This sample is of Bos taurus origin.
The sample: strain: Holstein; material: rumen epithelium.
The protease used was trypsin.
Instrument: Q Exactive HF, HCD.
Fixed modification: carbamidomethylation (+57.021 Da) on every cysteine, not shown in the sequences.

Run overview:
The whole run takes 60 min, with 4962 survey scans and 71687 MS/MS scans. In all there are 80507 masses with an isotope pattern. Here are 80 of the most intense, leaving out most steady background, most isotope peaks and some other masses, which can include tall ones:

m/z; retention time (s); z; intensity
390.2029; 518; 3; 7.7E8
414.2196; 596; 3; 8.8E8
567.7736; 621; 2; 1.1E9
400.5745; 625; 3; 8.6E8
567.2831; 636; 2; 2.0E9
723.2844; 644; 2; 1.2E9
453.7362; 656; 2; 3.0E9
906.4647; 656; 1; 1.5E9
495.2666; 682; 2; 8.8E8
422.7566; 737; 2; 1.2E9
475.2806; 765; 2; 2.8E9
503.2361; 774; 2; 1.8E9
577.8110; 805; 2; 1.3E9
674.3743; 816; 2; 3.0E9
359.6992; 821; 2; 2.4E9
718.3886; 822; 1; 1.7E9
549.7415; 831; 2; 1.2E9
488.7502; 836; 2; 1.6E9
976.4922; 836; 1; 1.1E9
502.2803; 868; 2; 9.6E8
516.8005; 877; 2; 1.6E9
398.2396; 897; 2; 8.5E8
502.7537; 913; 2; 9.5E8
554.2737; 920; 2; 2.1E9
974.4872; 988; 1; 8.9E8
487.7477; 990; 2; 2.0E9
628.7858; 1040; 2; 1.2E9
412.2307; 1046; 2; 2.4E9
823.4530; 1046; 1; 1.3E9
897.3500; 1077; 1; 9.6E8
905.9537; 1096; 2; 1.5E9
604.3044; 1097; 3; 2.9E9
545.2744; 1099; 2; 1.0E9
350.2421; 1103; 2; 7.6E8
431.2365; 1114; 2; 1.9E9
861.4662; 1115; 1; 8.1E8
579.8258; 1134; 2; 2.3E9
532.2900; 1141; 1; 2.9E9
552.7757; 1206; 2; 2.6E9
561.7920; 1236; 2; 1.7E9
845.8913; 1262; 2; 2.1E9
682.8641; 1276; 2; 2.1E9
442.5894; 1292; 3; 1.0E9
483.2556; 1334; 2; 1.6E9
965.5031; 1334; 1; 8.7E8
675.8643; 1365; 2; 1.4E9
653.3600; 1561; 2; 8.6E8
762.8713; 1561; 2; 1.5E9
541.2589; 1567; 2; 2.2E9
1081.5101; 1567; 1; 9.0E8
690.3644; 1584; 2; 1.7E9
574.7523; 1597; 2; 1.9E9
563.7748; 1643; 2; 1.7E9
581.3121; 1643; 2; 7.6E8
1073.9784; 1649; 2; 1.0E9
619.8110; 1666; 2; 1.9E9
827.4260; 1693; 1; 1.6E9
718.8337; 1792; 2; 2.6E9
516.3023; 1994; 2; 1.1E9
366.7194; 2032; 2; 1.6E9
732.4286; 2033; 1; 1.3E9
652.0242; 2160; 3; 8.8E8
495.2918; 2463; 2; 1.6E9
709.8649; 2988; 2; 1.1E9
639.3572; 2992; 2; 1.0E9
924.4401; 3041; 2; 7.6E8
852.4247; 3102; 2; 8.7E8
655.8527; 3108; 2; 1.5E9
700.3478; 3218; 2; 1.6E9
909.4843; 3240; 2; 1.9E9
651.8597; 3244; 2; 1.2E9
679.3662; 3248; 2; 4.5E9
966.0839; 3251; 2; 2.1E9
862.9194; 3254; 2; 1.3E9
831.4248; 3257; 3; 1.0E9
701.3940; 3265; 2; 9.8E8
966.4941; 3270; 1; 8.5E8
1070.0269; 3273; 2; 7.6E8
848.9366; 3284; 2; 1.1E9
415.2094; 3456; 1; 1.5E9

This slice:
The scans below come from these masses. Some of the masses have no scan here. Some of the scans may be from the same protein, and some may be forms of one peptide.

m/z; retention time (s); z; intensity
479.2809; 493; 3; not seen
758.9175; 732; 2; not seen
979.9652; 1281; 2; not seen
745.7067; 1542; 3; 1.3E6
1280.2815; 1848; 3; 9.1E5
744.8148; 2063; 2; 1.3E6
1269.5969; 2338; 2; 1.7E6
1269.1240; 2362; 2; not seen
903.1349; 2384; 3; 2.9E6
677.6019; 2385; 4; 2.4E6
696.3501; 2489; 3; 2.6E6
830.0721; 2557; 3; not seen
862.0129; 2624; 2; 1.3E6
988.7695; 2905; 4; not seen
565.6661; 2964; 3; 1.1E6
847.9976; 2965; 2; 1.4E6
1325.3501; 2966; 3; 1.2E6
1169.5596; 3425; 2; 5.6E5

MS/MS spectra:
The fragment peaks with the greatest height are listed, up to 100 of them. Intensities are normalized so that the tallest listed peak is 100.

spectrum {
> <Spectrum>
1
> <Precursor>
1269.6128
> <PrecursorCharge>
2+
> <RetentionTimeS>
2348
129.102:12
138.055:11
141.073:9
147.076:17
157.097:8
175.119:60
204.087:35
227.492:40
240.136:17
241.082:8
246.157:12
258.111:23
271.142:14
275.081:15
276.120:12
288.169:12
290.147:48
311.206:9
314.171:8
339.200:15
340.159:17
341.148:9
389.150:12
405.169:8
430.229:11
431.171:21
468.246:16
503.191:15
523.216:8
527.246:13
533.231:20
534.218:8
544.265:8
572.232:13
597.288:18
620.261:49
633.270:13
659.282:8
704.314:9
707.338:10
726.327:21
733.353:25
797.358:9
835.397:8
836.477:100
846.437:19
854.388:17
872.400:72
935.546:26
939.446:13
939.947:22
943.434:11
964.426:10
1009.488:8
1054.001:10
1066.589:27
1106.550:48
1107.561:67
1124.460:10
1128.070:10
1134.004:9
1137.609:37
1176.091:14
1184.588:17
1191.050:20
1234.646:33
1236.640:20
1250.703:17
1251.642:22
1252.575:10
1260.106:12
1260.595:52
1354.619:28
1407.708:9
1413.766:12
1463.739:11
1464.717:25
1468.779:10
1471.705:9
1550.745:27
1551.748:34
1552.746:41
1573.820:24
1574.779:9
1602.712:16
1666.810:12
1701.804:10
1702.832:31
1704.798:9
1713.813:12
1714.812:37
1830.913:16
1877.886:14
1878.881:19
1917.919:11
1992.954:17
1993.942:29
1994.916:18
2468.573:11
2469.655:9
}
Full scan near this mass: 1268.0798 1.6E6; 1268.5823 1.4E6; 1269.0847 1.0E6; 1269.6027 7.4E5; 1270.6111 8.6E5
What each peak is: 836.48 y8, 175.12 y1, 1260.60 prec-NH3++, 1137.61 y11, 1702.83 y15, 1993.94 y17, 1066.59 y10, 935.55 y9, 1573.82 y14, 1250.70 y12, 1830.91 y16, 1602.71 b13, 527.25 b5-NH3, 1260.11 prec-H2O++, 1413.77 y13, 246.16 y2, 430.23 b4, 943.43 b16++, 964.43 b8, 1124.46 b9, 707.34 b6, 835.40 b7, 544.27 b5
Likeliest peptide: KSVDNYQECYLAMVPSHAVVAR via the M+1 peak 0.90
Apparently also in the isolation window: GVNCIDYYSGGDKPYLISGADDR (2+, m/z 1268.08): 157.10 b2, 271.14 b3, 290.15 y2, 431.17 b4, 533.23 y5, 620.26 y6, 659.28 b6, 733.35 y7, 846.44 y8, 1106.55 y10, 1234.65 y11, 1550.75 y15, 1713.81 y16

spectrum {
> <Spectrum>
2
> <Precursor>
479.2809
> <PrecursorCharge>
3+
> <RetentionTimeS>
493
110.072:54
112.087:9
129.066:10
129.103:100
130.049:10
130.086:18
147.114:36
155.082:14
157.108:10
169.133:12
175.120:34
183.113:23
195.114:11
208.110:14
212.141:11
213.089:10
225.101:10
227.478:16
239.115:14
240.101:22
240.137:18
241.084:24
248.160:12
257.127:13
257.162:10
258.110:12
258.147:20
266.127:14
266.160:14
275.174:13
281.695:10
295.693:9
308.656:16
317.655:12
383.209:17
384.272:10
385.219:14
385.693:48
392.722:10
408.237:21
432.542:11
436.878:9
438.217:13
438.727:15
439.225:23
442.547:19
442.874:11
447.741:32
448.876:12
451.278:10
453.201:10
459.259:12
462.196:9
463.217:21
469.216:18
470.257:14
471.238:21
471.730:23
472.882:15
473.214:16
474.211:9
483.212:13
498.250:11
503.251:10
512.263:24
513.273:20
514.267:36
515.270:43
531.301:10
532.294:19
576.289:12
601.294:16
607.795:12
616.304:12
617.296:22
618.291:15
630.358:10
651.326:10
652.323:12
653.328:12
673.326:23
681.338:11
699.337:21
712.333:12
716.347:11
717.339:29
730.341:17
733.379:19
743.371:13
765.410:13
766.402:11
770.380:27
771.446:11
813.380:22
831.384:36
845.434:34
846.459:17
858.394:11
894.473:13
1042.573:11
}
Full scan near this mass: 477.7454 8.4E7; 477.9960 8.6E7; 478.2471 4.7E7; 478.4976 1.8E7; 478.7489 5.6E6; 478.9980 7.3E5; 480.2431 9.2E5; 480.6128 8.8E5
What each peak is: 129.10 y1-H2O, 110.07 imm. H, 147.11 y1, 408.24 b7-NH3++, 513.27 y9-NH3++, 733.38 y6, 130.09 y1-NH3, 846.46 y7, 266.16 b2, 248.16 y2, 1042.57 y9, 716.35 y6-NH3, 295.69 b5++
Likeliest peptide: KHKPVLEEQVTK 0.90

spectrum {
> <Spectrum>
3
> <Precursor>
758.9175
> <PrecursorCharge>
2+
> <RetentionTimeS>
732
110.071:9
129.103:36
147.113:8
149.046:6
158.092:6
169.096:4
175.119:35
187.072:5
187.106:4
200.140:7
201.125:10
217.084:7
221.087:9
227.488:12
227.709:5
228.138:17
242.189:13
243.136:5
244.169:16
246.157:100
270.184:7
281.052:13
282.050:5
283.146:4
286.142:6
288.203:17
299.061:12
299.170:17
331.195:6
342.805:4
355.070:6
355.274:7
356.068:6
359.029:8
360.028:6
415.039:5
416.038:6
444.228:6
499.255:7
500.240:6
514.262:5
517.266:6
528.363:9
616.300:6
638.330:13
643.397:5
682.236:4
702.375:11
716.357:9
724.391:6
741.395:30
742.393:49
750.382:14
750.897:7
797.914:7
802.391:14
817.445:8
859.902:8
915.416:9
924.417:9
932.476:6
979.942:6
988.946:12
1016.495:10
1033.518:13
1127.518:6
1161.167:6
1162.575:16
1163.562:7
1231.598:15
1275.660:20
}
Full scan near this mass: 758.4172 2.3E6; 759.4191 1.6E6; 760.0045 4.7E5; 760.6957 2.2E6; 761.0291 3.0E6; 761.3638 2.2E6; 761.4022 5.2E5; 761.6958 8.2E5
What each peak is: 129.10 y1-H2O, 1275.66 y11, 1162.58 y10, 1033.52 y9, 638.33 y11++, 242.19 b2, 702.38 y12++, 1016.50 y9-NH3, 147.11 y1, 817.45 y7, 355.27 b3, 932.48 y8, 517.27 y9++
Likeliest peptide: LKIETDKENAEVK 0.99

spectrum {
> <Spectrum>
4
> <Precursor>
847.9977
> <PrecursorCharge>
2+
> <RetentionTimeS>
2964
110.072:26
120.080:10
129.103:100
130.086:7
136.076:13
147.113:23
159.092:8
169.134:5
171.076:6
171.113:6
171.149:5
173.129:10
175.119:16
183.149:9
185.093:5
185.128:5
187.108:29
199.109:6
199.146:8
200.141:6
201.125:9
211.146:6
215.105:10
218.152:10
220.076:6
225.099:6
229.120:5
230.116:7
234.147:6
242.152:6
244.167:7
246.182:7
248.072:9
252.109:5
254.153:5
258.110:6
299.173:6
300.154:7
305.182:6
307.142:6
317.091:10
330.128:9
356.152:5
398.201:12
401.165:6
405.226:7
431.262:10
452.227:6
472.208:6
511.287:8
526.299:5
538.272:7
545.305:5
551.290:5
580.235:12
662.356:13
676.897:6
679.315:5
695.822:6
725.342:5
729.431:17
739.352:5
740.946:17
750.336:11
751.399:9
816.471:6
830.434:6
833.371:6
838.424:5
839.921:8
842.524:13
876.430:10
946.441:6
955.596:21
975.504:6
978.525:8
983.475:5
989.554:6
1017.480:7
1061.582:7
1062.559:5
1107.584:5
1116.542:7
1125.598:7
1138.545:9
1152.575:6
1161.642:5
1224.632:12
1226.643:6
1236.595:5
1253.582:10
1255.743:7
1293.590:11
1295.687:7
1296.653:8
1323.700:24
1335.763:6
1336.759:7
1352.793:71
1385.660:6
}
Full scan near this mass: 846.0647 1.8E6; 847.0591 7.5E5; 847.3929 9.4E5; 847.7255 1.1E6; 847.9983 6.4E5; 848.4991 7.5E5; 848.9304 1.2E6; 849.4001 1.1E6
What each peak is: 129.10 y1-H2O, 1352.79 y13, 187.11 a2, 147.11 y1, 955.60 y9, 729.43 y7, 740.95 y14++, 842.52 y8, 431.26 y4, 215.11 b2, 511.29 internal-PSNVL, 130.09 y1-NH3, 246.18 y2, 1255.74 y12, 1336.76 y13-NH3 iso1, 1335.76 y13-NH3, 676.90 y13++, 299.17 internal-INA, 242.15 internal-ALG
Likeliest peptide: DVKPSNVLINALGQVK 0.99

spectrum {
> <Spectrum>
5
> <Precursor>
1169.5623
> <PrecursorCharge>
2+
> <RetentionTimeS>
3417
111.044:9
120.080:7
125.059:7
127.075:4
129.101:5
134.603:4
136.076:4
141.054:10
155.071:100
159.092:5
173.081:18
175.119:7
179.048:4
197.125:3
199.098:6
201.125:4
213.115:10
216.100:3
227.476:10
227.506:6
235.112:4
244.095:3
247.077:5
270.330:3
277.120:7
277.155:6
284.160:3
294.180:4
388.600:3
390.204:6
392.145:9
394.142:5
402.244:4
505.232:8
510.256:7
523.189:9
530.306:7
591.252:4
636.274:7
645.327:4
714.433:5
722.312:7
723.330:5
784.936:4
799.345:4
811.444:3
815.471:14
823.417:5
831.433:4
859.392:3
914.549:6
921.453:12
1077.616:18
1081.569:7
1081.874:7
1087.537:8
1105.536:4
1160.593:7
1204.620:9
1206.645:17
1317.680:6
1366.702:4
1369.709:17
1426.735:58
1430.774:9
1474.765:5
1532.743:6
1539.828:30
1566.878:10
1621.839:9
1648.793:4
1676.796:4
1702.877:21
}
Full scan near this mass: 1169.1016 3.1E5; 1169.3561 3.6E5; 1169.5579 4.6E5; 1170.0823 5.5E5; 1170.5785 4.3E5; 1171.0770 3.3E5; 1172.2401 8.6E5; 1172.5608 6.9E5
What each peak is: 1426.74 y12, 1539.83 y13, 1702.88 y14, 1077.62 y9, 1369.71 y11, 1206.65 y10, 815.47 y7, 523.19 b4, 392.15 internal-DFE, 505.23 internal-DFEL, 120.08 imm. F, 175.12 y1, 636.27 b5, 530.31 y4, 390.20 internal-FEL, 914.55 y8, 247.08 b2, 714.43 y6, 394.14 b3, 136.08 imm. Y, 402.24 y3, 799.35 b6
Likeliest peptide: MDFELYLGYEYVTALQNLR 0.90

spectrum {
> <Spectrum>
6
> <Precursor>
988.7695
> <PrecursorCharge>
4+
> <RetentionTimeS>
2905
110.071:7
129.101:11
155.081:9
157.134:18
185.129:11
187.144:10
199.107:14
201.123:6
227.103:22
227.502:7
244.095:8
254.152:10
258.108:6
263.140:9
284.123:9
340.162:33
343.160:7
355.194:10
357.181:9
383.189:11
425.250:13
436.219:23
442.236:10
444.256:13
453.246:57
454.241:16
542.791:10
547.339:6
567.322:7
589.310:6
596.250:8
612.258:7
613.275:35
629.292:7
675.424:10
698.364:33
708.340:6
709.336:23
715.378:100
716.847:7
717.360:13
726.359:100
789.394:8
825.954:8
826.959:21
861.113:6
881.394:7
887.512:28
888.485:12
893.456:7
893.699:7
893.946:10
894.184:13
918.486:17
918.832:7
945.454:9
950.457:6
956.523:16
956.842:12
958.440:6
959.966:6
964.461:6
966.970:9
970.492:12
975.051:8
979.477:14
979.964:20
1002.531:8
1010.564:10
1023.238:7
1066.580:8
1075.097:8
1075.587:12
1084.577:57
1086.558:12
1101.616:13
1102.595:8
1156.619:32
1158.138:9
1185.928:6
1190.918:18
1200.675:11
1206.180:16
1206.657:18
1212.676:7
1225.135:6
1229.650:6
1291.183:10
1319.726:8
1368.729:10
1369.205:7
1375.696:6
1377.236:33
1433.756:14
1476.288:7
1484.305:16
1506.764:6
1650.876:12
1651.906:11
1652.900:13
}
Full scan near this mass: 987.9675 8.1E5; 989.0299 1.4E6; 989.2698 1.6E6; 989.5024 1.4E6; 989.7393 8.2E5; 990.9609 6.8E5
What each peak is: 1084.58 y10, 1377.24 y26++, 1156.62 y21++, 436.22 y8-NH3++, 157.13 a2, 918.49 y26+++, 454.24 internal-KPNN, 1206.18 y22++, 1484.31 y28++, 1433.76 y27++, 1650.88 y15, 970.49 y9-NH3, 956.84 b28+++, 129.10 y1-H2O, 185.13 b2, 442.24 y4, 1368.73 y26-NH3++, 542.79 y10++, 1010.56 y19++, 254.15 b3-H2O, 975.05 y18++, 825.95 y15++, 1066.58 y10-H2O, 789.39 y7, 1075.10 y20++, 1319.73 y25++, 612.26 b6-NH3, 1212.68 y11, 567.32 internal-PNNLK, 629.29 b6, 110.07 imm. H, 343.16 internal-LDGG, 258.11 internal-ADA, 589.31 y5
Likeliest peptide: AISNNEADAVTLDGGLVYEAGLKPNNLKPVVAEFHGTK 0.90

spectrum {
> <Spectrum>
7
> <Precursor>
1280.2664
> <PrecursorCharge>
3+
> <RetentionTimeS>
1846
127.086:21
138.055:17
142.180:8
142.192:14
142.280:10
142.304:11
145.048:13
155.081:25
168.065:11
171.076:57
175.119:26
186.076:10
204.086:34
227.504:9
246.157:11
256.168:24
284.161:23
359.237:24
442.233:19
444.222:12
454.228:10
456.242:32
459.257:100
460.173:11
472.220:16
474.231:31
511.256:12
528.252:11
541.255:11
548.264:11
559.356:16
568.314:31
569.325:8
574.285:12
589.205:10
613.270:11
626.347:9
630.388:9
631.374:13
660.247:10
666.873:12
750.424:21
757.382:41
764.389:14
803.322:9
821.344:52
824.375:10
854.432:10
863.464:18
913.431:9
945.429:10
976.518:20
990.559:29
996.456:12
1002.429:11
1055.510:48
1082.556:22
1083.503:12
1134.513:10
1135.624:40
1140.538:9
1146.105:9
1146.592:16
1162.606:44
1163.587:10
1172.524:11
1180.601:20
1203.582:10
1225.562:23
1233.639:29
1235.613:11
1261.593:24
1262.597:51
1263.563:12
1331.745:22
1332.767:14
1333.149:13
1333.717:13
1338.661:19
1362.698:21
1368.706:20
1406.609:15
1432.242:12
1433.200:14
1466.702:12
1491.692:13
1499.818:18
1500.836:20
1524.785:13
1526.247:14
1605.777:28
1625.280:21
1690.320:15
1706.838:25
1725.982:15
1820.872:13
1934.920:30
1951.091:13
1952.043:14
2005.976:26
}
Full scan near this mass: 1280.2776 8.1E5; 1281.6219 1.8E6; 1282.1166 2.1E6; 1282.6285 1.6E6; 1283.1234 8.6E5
What each peak is: 1135.62 y11, 568.31 y11++, 175.12 y1, 1331.75 y13, 750.42 y15++, 1625.28 y32++, 863.46 y17++, 1499.82 y15, 1432.24 y28++, 460.17 b4, 660.25 b6, 589.21 b5, 1146.11 y23++
Likeliest peptide: SDQEEAEGQ[+0.9840]QAEEDKPDGPAPEPAPVPASHVGGELIR via the M+1 peak 0.35 or SDQEEAEGQQ[+0.9840]AEEDKPDGPAPEPAPVPASHVGGELIR via the M+1 peak 0.25 or SDQEEAEGQQAEEDKPDGPAPEPAPVPASHVGGELIR via the M+2 peak 0.25
The extra dalton could be deamidation or an isotope peak.

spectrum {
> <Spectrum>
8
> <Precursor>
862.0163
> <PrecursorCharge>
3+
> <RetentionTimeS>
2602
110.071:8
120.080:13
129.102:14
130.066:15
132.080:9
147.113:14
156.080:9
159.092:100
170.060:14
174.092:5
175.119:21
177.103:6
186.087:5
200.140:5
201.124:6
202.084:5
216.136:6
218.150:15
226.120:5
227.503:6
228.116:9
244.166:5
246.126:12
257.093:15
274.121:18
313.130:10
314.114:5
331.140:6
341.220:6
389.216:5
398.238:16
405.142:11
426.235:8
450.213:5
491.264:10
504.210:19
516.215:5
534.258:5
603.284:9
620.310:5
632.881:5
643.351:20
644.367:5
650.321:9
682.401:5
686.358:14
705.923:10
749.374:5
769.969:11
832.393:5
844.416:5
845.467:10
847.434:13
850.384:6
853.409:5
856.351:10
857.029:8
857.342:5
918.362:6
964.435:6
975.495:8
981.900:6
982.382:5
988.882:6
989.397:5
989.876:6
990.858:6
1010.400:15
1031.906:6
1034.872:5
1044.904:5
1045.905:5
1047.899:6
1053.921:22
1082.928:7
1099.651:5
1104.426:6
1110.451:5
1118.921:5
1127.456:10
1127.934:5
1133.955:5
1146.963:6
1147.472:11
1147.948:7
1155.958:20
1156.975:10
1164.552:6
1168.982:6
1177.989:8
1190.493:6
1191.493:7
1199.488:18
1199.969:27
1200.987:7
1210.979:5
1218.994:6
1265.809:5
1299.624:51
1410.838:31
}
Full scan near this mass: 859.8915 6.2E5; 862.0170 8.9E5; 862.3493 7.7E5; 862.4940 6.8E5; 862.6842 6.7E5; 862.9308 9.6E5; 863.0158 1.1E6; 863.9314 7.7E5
What each peak is: 159.09 imm. W, 1053.92 y19++, 1155.96 y21++, 1199.49 y22++, 274.12 b2, 218.15 y2, 1010.40 y18++, 129.10 y1-H2O, 147.11 y1, 120.08 imm. F, 246.13 a2, 1147.47 y10-NH3, 491.26 y4, 856.35 prec-NH3+++, 313.13 b3-H2O, 1127.46 y20++, 603.28 y5-NH3, 331.14 b3, 1190.49 y22-H2O++, 850.38 y7, 981.90 y17++, 201.12 y2-NH3, 964.44 y8, 1146.96 y21-H2O++, 620.31 y5, 1118.92 y20-NH3++, 832.39 y7-H2O, 202.08 internal-SGG, 1044.90 y19-H2O++, 200.14 y2-H2O, 186.09 internal-GGA
Likeliest peptide: WSGFSGGAIECETAENTEECIAK plus a calcium ion in place of two protons (+37.947 Da), site not determined 0.90

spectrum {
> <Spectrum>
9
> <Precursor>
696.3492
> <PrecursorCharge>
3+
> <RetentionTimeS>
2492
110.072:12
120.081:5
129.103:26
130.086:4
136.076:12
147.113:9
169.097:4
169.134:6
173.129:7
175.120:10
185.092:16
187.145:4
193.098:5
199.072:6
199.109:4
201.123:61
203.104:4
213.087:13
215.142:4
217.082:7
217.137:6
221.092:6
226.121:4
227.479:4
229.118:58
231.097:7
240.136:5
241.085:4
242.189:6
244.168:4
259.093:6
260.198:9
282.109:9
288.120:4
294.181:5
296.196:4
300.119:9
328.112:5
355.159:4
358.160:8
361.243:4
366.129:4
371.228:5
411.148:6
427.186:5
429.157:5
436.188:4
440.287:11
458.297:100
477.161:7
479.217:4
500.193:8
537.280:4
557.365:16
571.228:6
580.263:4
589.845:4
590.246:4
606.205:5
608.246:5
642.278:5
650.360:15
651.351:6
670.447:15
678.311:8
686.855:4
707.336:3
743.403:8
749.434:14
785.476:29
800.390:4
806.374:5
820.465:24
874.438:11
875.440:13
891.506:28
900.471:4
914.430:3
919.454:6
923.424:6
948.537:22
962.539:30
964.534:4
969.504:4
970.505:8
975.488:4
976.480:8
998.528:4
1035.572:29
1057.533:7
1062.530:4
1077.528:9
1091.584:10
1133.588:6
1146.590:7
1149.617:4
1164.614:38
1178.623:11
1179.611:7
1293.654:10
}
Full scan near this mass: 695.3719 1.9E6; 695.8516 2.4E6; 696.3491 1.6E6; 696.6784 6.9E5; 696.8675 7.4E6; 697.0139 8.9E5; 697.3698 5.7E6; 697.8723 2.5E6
What each peak is: 129.10 y1-H2O, 110.07 imm. H, 147.11 y1, 678.31 y5, 242.19 b2, 919.45 y7, 1133.59 y9, 923.42 y15++, 806.37 y6, 371.23 b3, 436.19 y3, 130.09 y1-NH3, 914.43 y15-H2O++
Likeliest peptide: LKEADEMHTLLQLECEK 0.90
Apparently also in the isolation window: VEESYDLVPTLK (2+, m/z 696.87): 229.12 b2, 260.20 y2, 358.16 b3, 361.24 y3, 458.30 y4, 557.37 y5, 670.45 y6, 785.48 y7, 948.54 y8, 1035.57 y9, 1164.61 y10, 1293.65 y11

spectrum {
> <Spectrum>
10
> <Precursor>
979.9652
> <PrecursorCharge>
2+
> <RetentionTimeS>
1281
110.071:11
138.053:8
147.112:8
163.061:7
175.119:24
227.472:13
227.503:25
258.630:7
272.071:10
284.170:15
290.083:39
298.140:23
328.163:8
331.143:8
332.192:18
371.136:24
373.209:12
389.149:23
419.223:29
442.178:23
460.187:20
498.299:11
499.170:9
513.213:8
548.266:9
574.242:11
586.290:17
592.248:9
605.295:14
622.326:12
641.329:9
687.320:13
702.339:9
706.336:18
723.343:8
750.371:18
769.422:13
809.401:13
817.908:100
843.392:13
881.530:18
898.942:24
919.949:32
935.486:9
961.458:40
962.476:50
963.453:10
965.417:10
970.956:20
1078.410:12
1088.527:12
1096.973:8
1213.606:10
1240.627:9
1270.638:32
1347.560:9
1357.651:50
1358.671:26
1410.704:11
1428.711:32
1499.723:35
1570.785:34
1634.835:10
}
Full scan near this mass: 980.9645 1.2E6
What each peak is: 1357.65 y12, 290.08 b2, 1499.72 y14, 1570.79 y15, 1270.64 y11, 1428.71 y13, 371.14 b3-H2O, 389.15 b3, 442.18 b4-H2O, 460.19 b4, 970.96 prec-H2O++, 750.37 y14++, 706.34 y13-NH3++, 284.17 y2, 769.42 y6, 110.07 imm. H, 1410.70 y13-H2O, 1213.61 y10, 272.07 b2-H2O, 641.33 y5, 513.21 b5-H2O, 331.14 internal-CVA, 147.11 y1
Likeliest peptide: ECVAAASGSEEVKDLEHK 0.99

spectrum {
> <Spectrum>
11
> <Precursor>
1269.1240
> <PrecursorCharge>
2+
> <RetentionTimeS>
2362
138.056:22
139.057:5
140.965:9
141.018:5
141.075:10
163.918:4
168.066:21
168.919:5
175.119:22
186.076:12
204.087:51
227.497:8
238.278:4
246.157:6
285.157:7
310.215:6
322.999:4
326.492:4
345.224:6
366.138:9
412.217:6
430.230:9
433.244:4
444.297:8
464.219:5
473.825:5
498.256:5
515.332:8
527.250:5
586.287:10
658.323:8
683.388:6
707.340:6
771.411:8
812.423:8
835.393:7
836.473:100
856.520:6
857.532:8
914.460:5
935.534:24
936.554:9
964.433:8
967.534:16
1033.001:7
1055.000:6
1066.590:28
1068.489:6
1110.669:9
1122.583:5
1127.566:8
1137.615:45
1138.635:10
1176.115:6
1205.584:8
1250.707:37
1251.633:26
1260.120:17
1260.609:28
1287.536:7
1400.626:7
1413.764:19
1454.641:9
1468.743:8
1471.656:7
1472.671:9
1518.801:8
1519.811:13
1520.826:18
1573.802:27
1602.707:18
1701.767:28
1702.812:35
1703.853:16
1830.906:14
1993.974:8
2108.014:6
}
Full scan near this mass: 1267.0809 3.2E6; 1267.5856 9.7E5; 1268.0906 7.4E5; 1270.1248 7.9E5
What each peak is: 836.47 y8, 1137.62 y11, 1250.71 y12, 1701.77 b14, 1066.59 y10, 1260.61 prec-NH3++, 1573.80 y14, 935.53 y9, 175.12 y1, 1413.76 y13, 1602.71 b13, 1260.12 prec-H2O++, 1830.91 y16, 1454.64 b12-NH3, 1472.67 b12 iso1, 430.23 b4, 515.33 y5, 964.43 b8, 1993.97 y17, 444.30 y4, 835.39 b7, 1287.54 b10, 1471.66 b12, 1400.63 b11, 246.16 y2, 345.22 y3, 2108.01 y18, 707.34 b6, 412.22 b4-H2O, 527.25 b5-NH3
Likeliest peptide: KSVDNYQECYLAMVPSHAVVAR 0.99

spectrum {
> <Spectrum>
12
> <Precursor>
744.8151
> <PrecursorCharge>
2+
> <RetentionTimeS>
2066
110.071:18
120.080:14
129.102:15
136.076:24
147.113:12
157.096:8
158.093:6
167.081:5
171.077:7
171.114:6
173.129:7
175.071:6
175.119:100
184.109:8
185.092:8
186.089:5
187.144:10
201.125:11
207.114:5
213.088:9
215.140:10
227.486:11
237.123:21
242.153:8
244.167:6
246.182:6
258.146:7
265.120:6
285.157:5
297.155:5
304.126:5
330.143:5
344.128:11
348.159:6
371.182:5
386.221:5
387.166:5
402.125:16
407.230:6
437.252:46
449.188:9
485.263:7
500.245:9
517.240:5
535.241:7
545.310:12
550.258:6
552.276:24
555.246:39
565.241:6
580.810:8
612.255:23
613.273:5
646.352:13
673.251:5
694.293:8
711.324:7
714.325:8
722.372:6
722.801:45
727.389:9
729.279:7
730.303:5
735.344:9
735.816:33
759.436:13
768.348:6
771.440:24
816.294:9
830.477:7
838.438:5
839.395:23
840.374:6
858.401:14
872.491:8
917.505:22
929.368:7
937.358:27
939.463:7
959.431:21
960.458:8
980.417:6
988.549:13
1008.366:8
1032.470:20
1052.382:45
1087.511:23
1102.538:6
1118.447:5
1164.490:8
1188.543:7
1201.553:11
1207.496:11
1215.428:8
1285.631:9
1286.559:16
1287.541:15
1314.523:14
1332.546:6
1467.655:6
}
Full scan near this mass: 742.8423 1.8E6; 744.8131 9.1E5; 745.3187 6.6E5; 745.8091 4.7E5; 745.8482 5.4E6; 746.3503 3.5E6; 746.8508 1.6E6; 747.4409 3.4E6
What each peak is: 175.12 y1, 437.25 y3, 1052.38 b9, 735.82 prec-H2O++, 937.36 b8, 136.08 imm. Y, 552.28 y4, 1087.51 y9, 237.12 a2, 402.13 b3, 1314.52 b11, 1207.50 y10-NH3, 1215.43 b10, 694.29 y11++, 265.12 b2, 158.09 y1-NH3
Likeliest peptide: TYDSYLGDDYVR with a sodium ion in place of a proton (+21.982 Da); the site is not settled 0.90

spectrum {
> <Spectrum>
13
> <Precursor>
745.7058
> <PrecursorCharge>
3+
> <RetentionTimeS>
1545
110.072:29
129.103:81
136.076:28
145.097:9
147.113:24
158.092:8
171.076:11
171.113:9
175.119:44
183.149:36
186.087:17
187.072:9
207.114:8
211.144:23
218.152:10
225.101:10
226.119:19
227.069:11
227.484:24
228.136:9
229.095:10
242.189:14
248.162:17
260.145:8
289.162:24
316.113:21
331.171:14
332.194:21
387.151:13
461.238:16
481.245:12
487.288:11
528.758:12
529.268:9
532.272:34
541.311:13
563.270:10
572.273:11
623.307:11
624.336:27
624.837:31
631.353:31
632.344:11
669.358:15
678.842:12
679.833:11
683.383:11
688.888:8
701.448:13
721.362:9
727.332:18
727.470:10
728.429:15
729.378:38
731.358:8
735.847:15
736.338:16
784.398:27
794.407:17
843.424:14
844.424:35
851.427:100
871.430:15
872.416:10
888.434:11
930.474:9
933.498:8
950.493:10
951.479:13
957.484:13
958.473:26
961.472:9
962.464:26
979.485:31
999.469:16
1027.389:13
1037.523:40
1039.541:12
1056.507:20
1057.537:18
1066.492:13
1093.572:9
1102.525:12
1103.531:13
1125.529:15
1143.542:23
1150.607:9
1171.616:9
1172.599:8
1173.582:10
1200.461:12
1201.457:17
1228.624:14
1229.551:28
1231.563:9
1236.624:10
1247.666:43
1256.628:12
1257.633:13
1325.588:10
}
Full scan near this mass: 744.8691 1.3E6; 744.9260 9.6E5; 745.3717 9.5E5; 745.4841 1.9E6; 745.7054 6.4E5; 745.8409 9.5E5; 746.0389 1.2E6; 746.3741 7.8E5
What each peak is: 851.43 y9, 129.10 y1-H2O, 532.27 y6, 979.49 y10, 136.08 imm. Y, 784.40 b7, 962.46 y10-NH3, 147.11 y1, 1143.54 b11, 332.19 y4, 1056.51 b10, 186.09 internal-GGA, 794.41 y8, 461.24 y5, 1125.53 b11-H2O, 871.43 b8, 1228.62 a12, 843.42 b16-H2O++, 331.17 b3, 541.31 b5, 1257.63 b12 iso1, 1256.63 b12, 481.25 y10-H2O++, 528.76 b10++, 572.27 b11++, 563.27 b11-H2O++, 1236.62 y13, 218.15 y2, 961.47 y10-H2O, 721.36 b14++
Likeliest peptide: SSRPIQDSQGSLQGYVAEGGAK 0.99

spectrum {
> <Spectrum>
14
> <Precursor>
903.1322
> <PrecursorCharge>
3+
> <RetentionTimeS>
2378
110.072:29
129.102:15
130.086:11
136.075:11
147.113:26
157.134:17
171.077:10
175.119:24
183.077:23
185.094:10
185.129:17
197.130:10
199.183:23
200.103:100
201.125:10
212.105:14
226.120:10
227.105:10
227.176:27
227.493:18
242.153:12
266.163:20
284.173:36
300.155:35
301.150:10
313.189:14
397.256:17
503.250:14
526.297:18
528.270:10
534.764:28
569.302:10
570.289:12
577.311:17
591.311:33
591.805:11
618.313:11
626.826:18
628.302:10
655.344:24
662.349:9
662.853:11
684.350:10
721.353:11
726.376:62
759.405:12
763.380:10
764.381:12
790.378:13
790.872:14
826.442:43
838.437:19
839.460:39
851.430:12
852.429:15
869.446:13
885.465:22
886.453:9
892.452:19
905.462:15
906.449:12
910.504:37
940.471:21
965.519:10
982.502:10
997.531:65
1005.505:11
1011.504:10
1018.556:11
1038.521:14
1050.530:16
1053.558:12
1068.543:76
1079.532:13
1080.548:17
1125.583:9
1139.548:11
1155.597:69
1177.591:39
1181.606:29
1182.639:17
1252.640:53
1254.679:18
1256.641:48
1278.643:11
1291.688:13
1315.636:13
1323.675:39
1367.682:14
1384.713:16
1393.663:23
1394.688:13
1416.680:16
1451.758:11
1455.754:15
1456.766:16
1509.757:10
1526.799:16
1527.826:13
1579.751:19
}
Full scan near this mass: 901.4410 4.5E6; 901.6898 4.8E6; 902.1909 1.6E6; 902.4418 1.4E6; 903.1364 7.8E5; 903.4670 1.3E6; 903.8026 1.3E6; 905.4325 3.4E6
What each peak is: 200.10 b2, 1068.54 b9, 1155.60 y11, 997.53 y9, 726.38 y6, 1252.64 b11, 1256.64 y12, 1323.68 b12, 839.46 y7, 910.50 y8, 284.17 y2, 591.31 b10++, 1181.61 b10, 110.07 imm. H, 534.76 b9++, 147.11 y1, 655.34 y5, 183.08 b2-NH3, 940.47 b8, 266.16 y2-H2O, 526.30 y4, 626.83 b11++, 397.26 y3, 185.13 internal-IA, 157.13 internal-IA-CO, 1050.53 b9-H2O, 1456.77 y14 iso1, 1384.71 y13, 1526.80 y15, 129.10 y1-H2O, 1455.75 y14, 1367.68 y13-NH3, 313.19 b3, 662.85 b12++ iso1, 130.09 y1-NH3, 618.31 b11-NH3++, 1451.76 b13, 982.50 b19-H2O++, 1509.76 y15-NH3, 301.15 internal-AQT, 684.35 y13-NH3++, 569.30 b5, 1125.58 y21-NH3++, 662.35 b12++
Likeliest peptide: AQIQQFHSQIAAQTSASALAEELHK 0.99

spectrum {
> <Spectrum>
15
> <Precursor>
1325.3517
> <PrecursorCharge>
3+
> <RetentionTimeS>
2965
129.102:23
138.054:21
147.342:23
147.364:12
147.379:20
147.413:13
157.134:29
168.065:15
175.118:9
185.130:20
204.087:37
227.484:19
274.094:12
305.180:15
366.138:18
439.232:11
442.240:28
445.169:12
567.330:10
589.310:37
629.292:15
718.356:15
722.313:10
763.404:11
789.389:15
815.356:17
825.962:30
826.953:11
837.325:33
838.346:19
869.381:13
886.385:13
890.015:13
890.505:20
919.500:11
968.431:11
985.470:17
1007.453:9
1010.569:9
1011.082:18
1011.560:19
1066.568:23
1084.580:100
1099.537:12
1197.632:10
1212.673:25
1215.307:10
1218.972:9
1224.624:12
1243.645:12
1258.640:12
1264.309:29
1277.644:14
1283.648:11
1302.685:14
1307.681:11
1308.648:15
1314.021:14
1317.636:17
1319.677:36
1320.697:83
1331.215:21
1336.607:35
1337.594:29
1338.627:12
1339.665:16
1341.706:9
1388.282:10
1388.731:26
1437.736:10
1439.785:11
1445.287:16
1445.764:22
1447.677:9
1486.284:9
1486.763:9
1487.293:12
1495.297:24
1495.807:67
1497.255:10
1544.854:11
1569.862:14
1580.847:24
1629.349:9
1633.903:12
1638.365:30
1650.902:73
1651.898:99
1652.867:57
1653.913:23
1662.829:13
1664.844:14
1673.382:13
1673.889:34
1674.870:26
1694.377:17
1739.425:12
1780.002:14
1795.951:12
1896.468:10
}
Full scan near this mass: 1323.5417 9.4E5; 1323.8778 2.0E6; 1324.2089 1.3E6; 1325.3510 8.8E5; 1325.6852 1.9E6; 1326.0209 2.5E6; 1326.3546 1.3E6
What each peak is: 1084.58 y10, 1651.90 y15 iso1, 1650.90 y15, 1495.81 y28++ iso1, 589.31 y5, 1319.68 prec-NH3+++, 1336.61 b13, 1673.89 y32++ iso1, 825.96 y15++, 157.13 a2, 442.24 y4, 1212.67 y11, 1495.30 y28++, 129.10 y1-H2O, 1066.57 y10-H2O, 185.13 b2, 985.47 b10, 815.36 b8, 305.18 y3, 718.36 y6, 629.29 b6, 789.39 y7, 1664.84 y32-NH3++, 890.02 y16++, 1673.38 y32++, 886.39 b9, 445.17 internal-SNNE, 968.43 b10-NH3, 1439.79 y13, 439.23 internal-PNNL, 1544.85 y29++, 1197.63 y22-NH3++, 567.33 internal-PNNLK, 1486.28 y28-H2O++, 1010.57 y19++, 1629.35 y31-NH3++, 1486.76 y28-NH3++
Likeliest peptide: AISNNEADAVTLDGGLVYEAGLKPNNLKPVVAEFHGTK plus a sodium ion in place of a proton (+21.982 Da), site not determined 0.40 or anything else 0.60

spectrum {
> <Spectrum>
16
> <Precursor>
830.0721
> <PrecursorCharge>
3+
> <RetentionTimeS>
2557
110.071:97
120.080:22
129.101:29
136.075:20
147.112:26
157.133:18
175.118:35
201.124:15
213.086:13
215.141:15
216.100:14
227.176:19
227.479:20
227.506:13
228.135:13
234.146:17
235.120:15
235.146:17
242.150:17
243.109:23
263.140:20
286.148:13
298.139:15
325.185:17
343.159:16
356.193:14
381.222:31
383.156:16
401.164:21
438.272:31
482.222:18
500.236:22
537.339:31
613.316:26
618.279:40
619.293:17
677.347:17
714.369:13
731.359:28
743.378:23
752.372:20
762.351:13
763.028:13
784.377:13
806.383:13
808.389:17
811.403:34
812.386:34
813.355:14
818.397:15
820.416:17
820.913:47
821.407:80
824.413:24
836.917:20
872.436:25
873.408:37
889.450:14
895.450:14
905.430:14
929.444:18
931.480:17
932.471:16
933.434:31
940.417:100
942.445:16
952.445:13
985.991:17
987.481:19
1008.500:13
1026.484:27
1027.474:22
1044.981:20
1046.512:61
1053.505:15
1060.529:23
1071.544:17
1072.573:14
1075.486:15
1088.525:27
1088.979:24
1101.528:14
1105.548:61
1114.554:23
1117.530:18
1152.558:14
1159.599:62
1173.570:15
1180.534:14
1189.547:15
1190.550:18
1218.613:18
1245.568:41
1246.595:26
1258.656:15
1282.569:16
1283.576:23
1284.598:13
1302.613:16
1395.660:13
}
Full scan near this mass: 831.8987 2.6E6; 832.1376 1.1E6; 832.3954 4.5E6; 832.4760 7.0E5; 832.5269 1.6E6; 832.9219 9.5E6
What each peak is: 110.07 imm. H, 1105.55 y9, 1245.57 b10, 873.41 b7, 129.10 y1-H2O, 731.36 b12-H2O++, 1088.53 y9-NH3, 147.11 y1, 613.32 y5, 872.44 y14++, 743.38 internal-PFFTLH, 120.08 imm. F, 500.24 y4, 136.08 imm. Y, 1117.53 b9, 929.44 b15-NH3++, 234.15 y2, 985.99 b16-NH3++, 1101.53 y18++, 1008.50 y8, 286.15 b2, 714.37 y6
Likeliest peptide: ERPTYPELMQHPFFTLHESK via the M+1 peak 0.65 or ERPTYPELMQ[+0.9840]HPFFTLHESK 0.10 or ALQSGQCAGAALDVFTEEPPRDR 0.10 or anything else 0.15

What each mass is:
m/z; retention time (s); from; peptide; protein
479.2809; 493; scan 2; KHKPVLEEQVTK; KTN1
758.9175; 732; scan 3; LKIETDKENAEVK; KTN1
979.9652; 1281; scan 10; ECVAAASGSEEVKDLEHK; KTN1
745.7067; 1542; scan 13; SSRPIQDSQGSLQGYVAEGGAK; ALDH16A1
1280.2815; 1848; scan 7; SDQEEAEGQ[+0.9840]QAEEDKPDGPAPEPAPVPASHVGGELIR via the M+1 peak (uncertain); ARHGEF10L
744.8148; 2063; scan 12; TYDSYLGDDYVR and a sodium ion in place of a proton (+21.982 Da), position not fixed by the fragments; TF
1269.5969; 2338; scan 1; KSVDNYQECYLAMVPSHAVVAR via the M+1 peak; a variant or close relative of TF
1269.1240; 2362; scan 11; KSVDNYQECYLAMVPSHAVVAR; a variant or close relative of TF
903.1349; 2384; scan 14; AQIQQFHSQIAAQTSASALAEELHK; KTN1
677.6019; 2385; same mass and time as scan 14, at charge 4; AQIQQFHSQIAAQTSASALAEELHK; KTN1
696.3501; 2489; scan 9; LKEADEMHTLLQLECEK; KTN1
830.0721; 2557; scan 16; ERPTYPELMQHPFFTLHESK via the M+1 peak (uncertain); MAP2K6, if the peptide is right
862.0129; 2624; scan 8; WSGFSGGAIECETAENTEECIAK plus a calcium ion in place of two protons (+37.947 Da), site not determined; TF
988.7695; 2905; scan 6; AISNNEADAVTLDGGLVYEAGLKPNNLKPVVAEFHGTK; TF
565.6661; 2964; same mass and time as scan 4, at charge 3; DVKPSNVLINALGQVK; MAP2K6
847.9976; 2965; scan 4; DVKPSNVLINALGQVK; MAP2K6
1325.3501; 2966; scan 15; AISNNEADAVTLDGGLVYEAGLKPNNLKPVVAEFHGTK, carrying a sodium ion in place of a proton (+21.982 Da) at an undetermined site (only a guess); TF, if the peptide is right
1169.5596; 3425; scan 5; MDFELYLGYEYVTALQNLR; TF

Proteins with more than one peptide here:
- Scans 1, 5, 6, 8, 11 and 12: 5 peptides of Serotransferrin (TF, Q29443) or of its close relatives. Scan 15 may belong here too.
- Scans 2, 3, 9, 10 and 14: 5 peptides of Kinectin 1 (KTN1, A0AAA9SFW6). These scans cover residues 120-131, 271-283, 583-607 and 1104-1138 of its 1357 residues.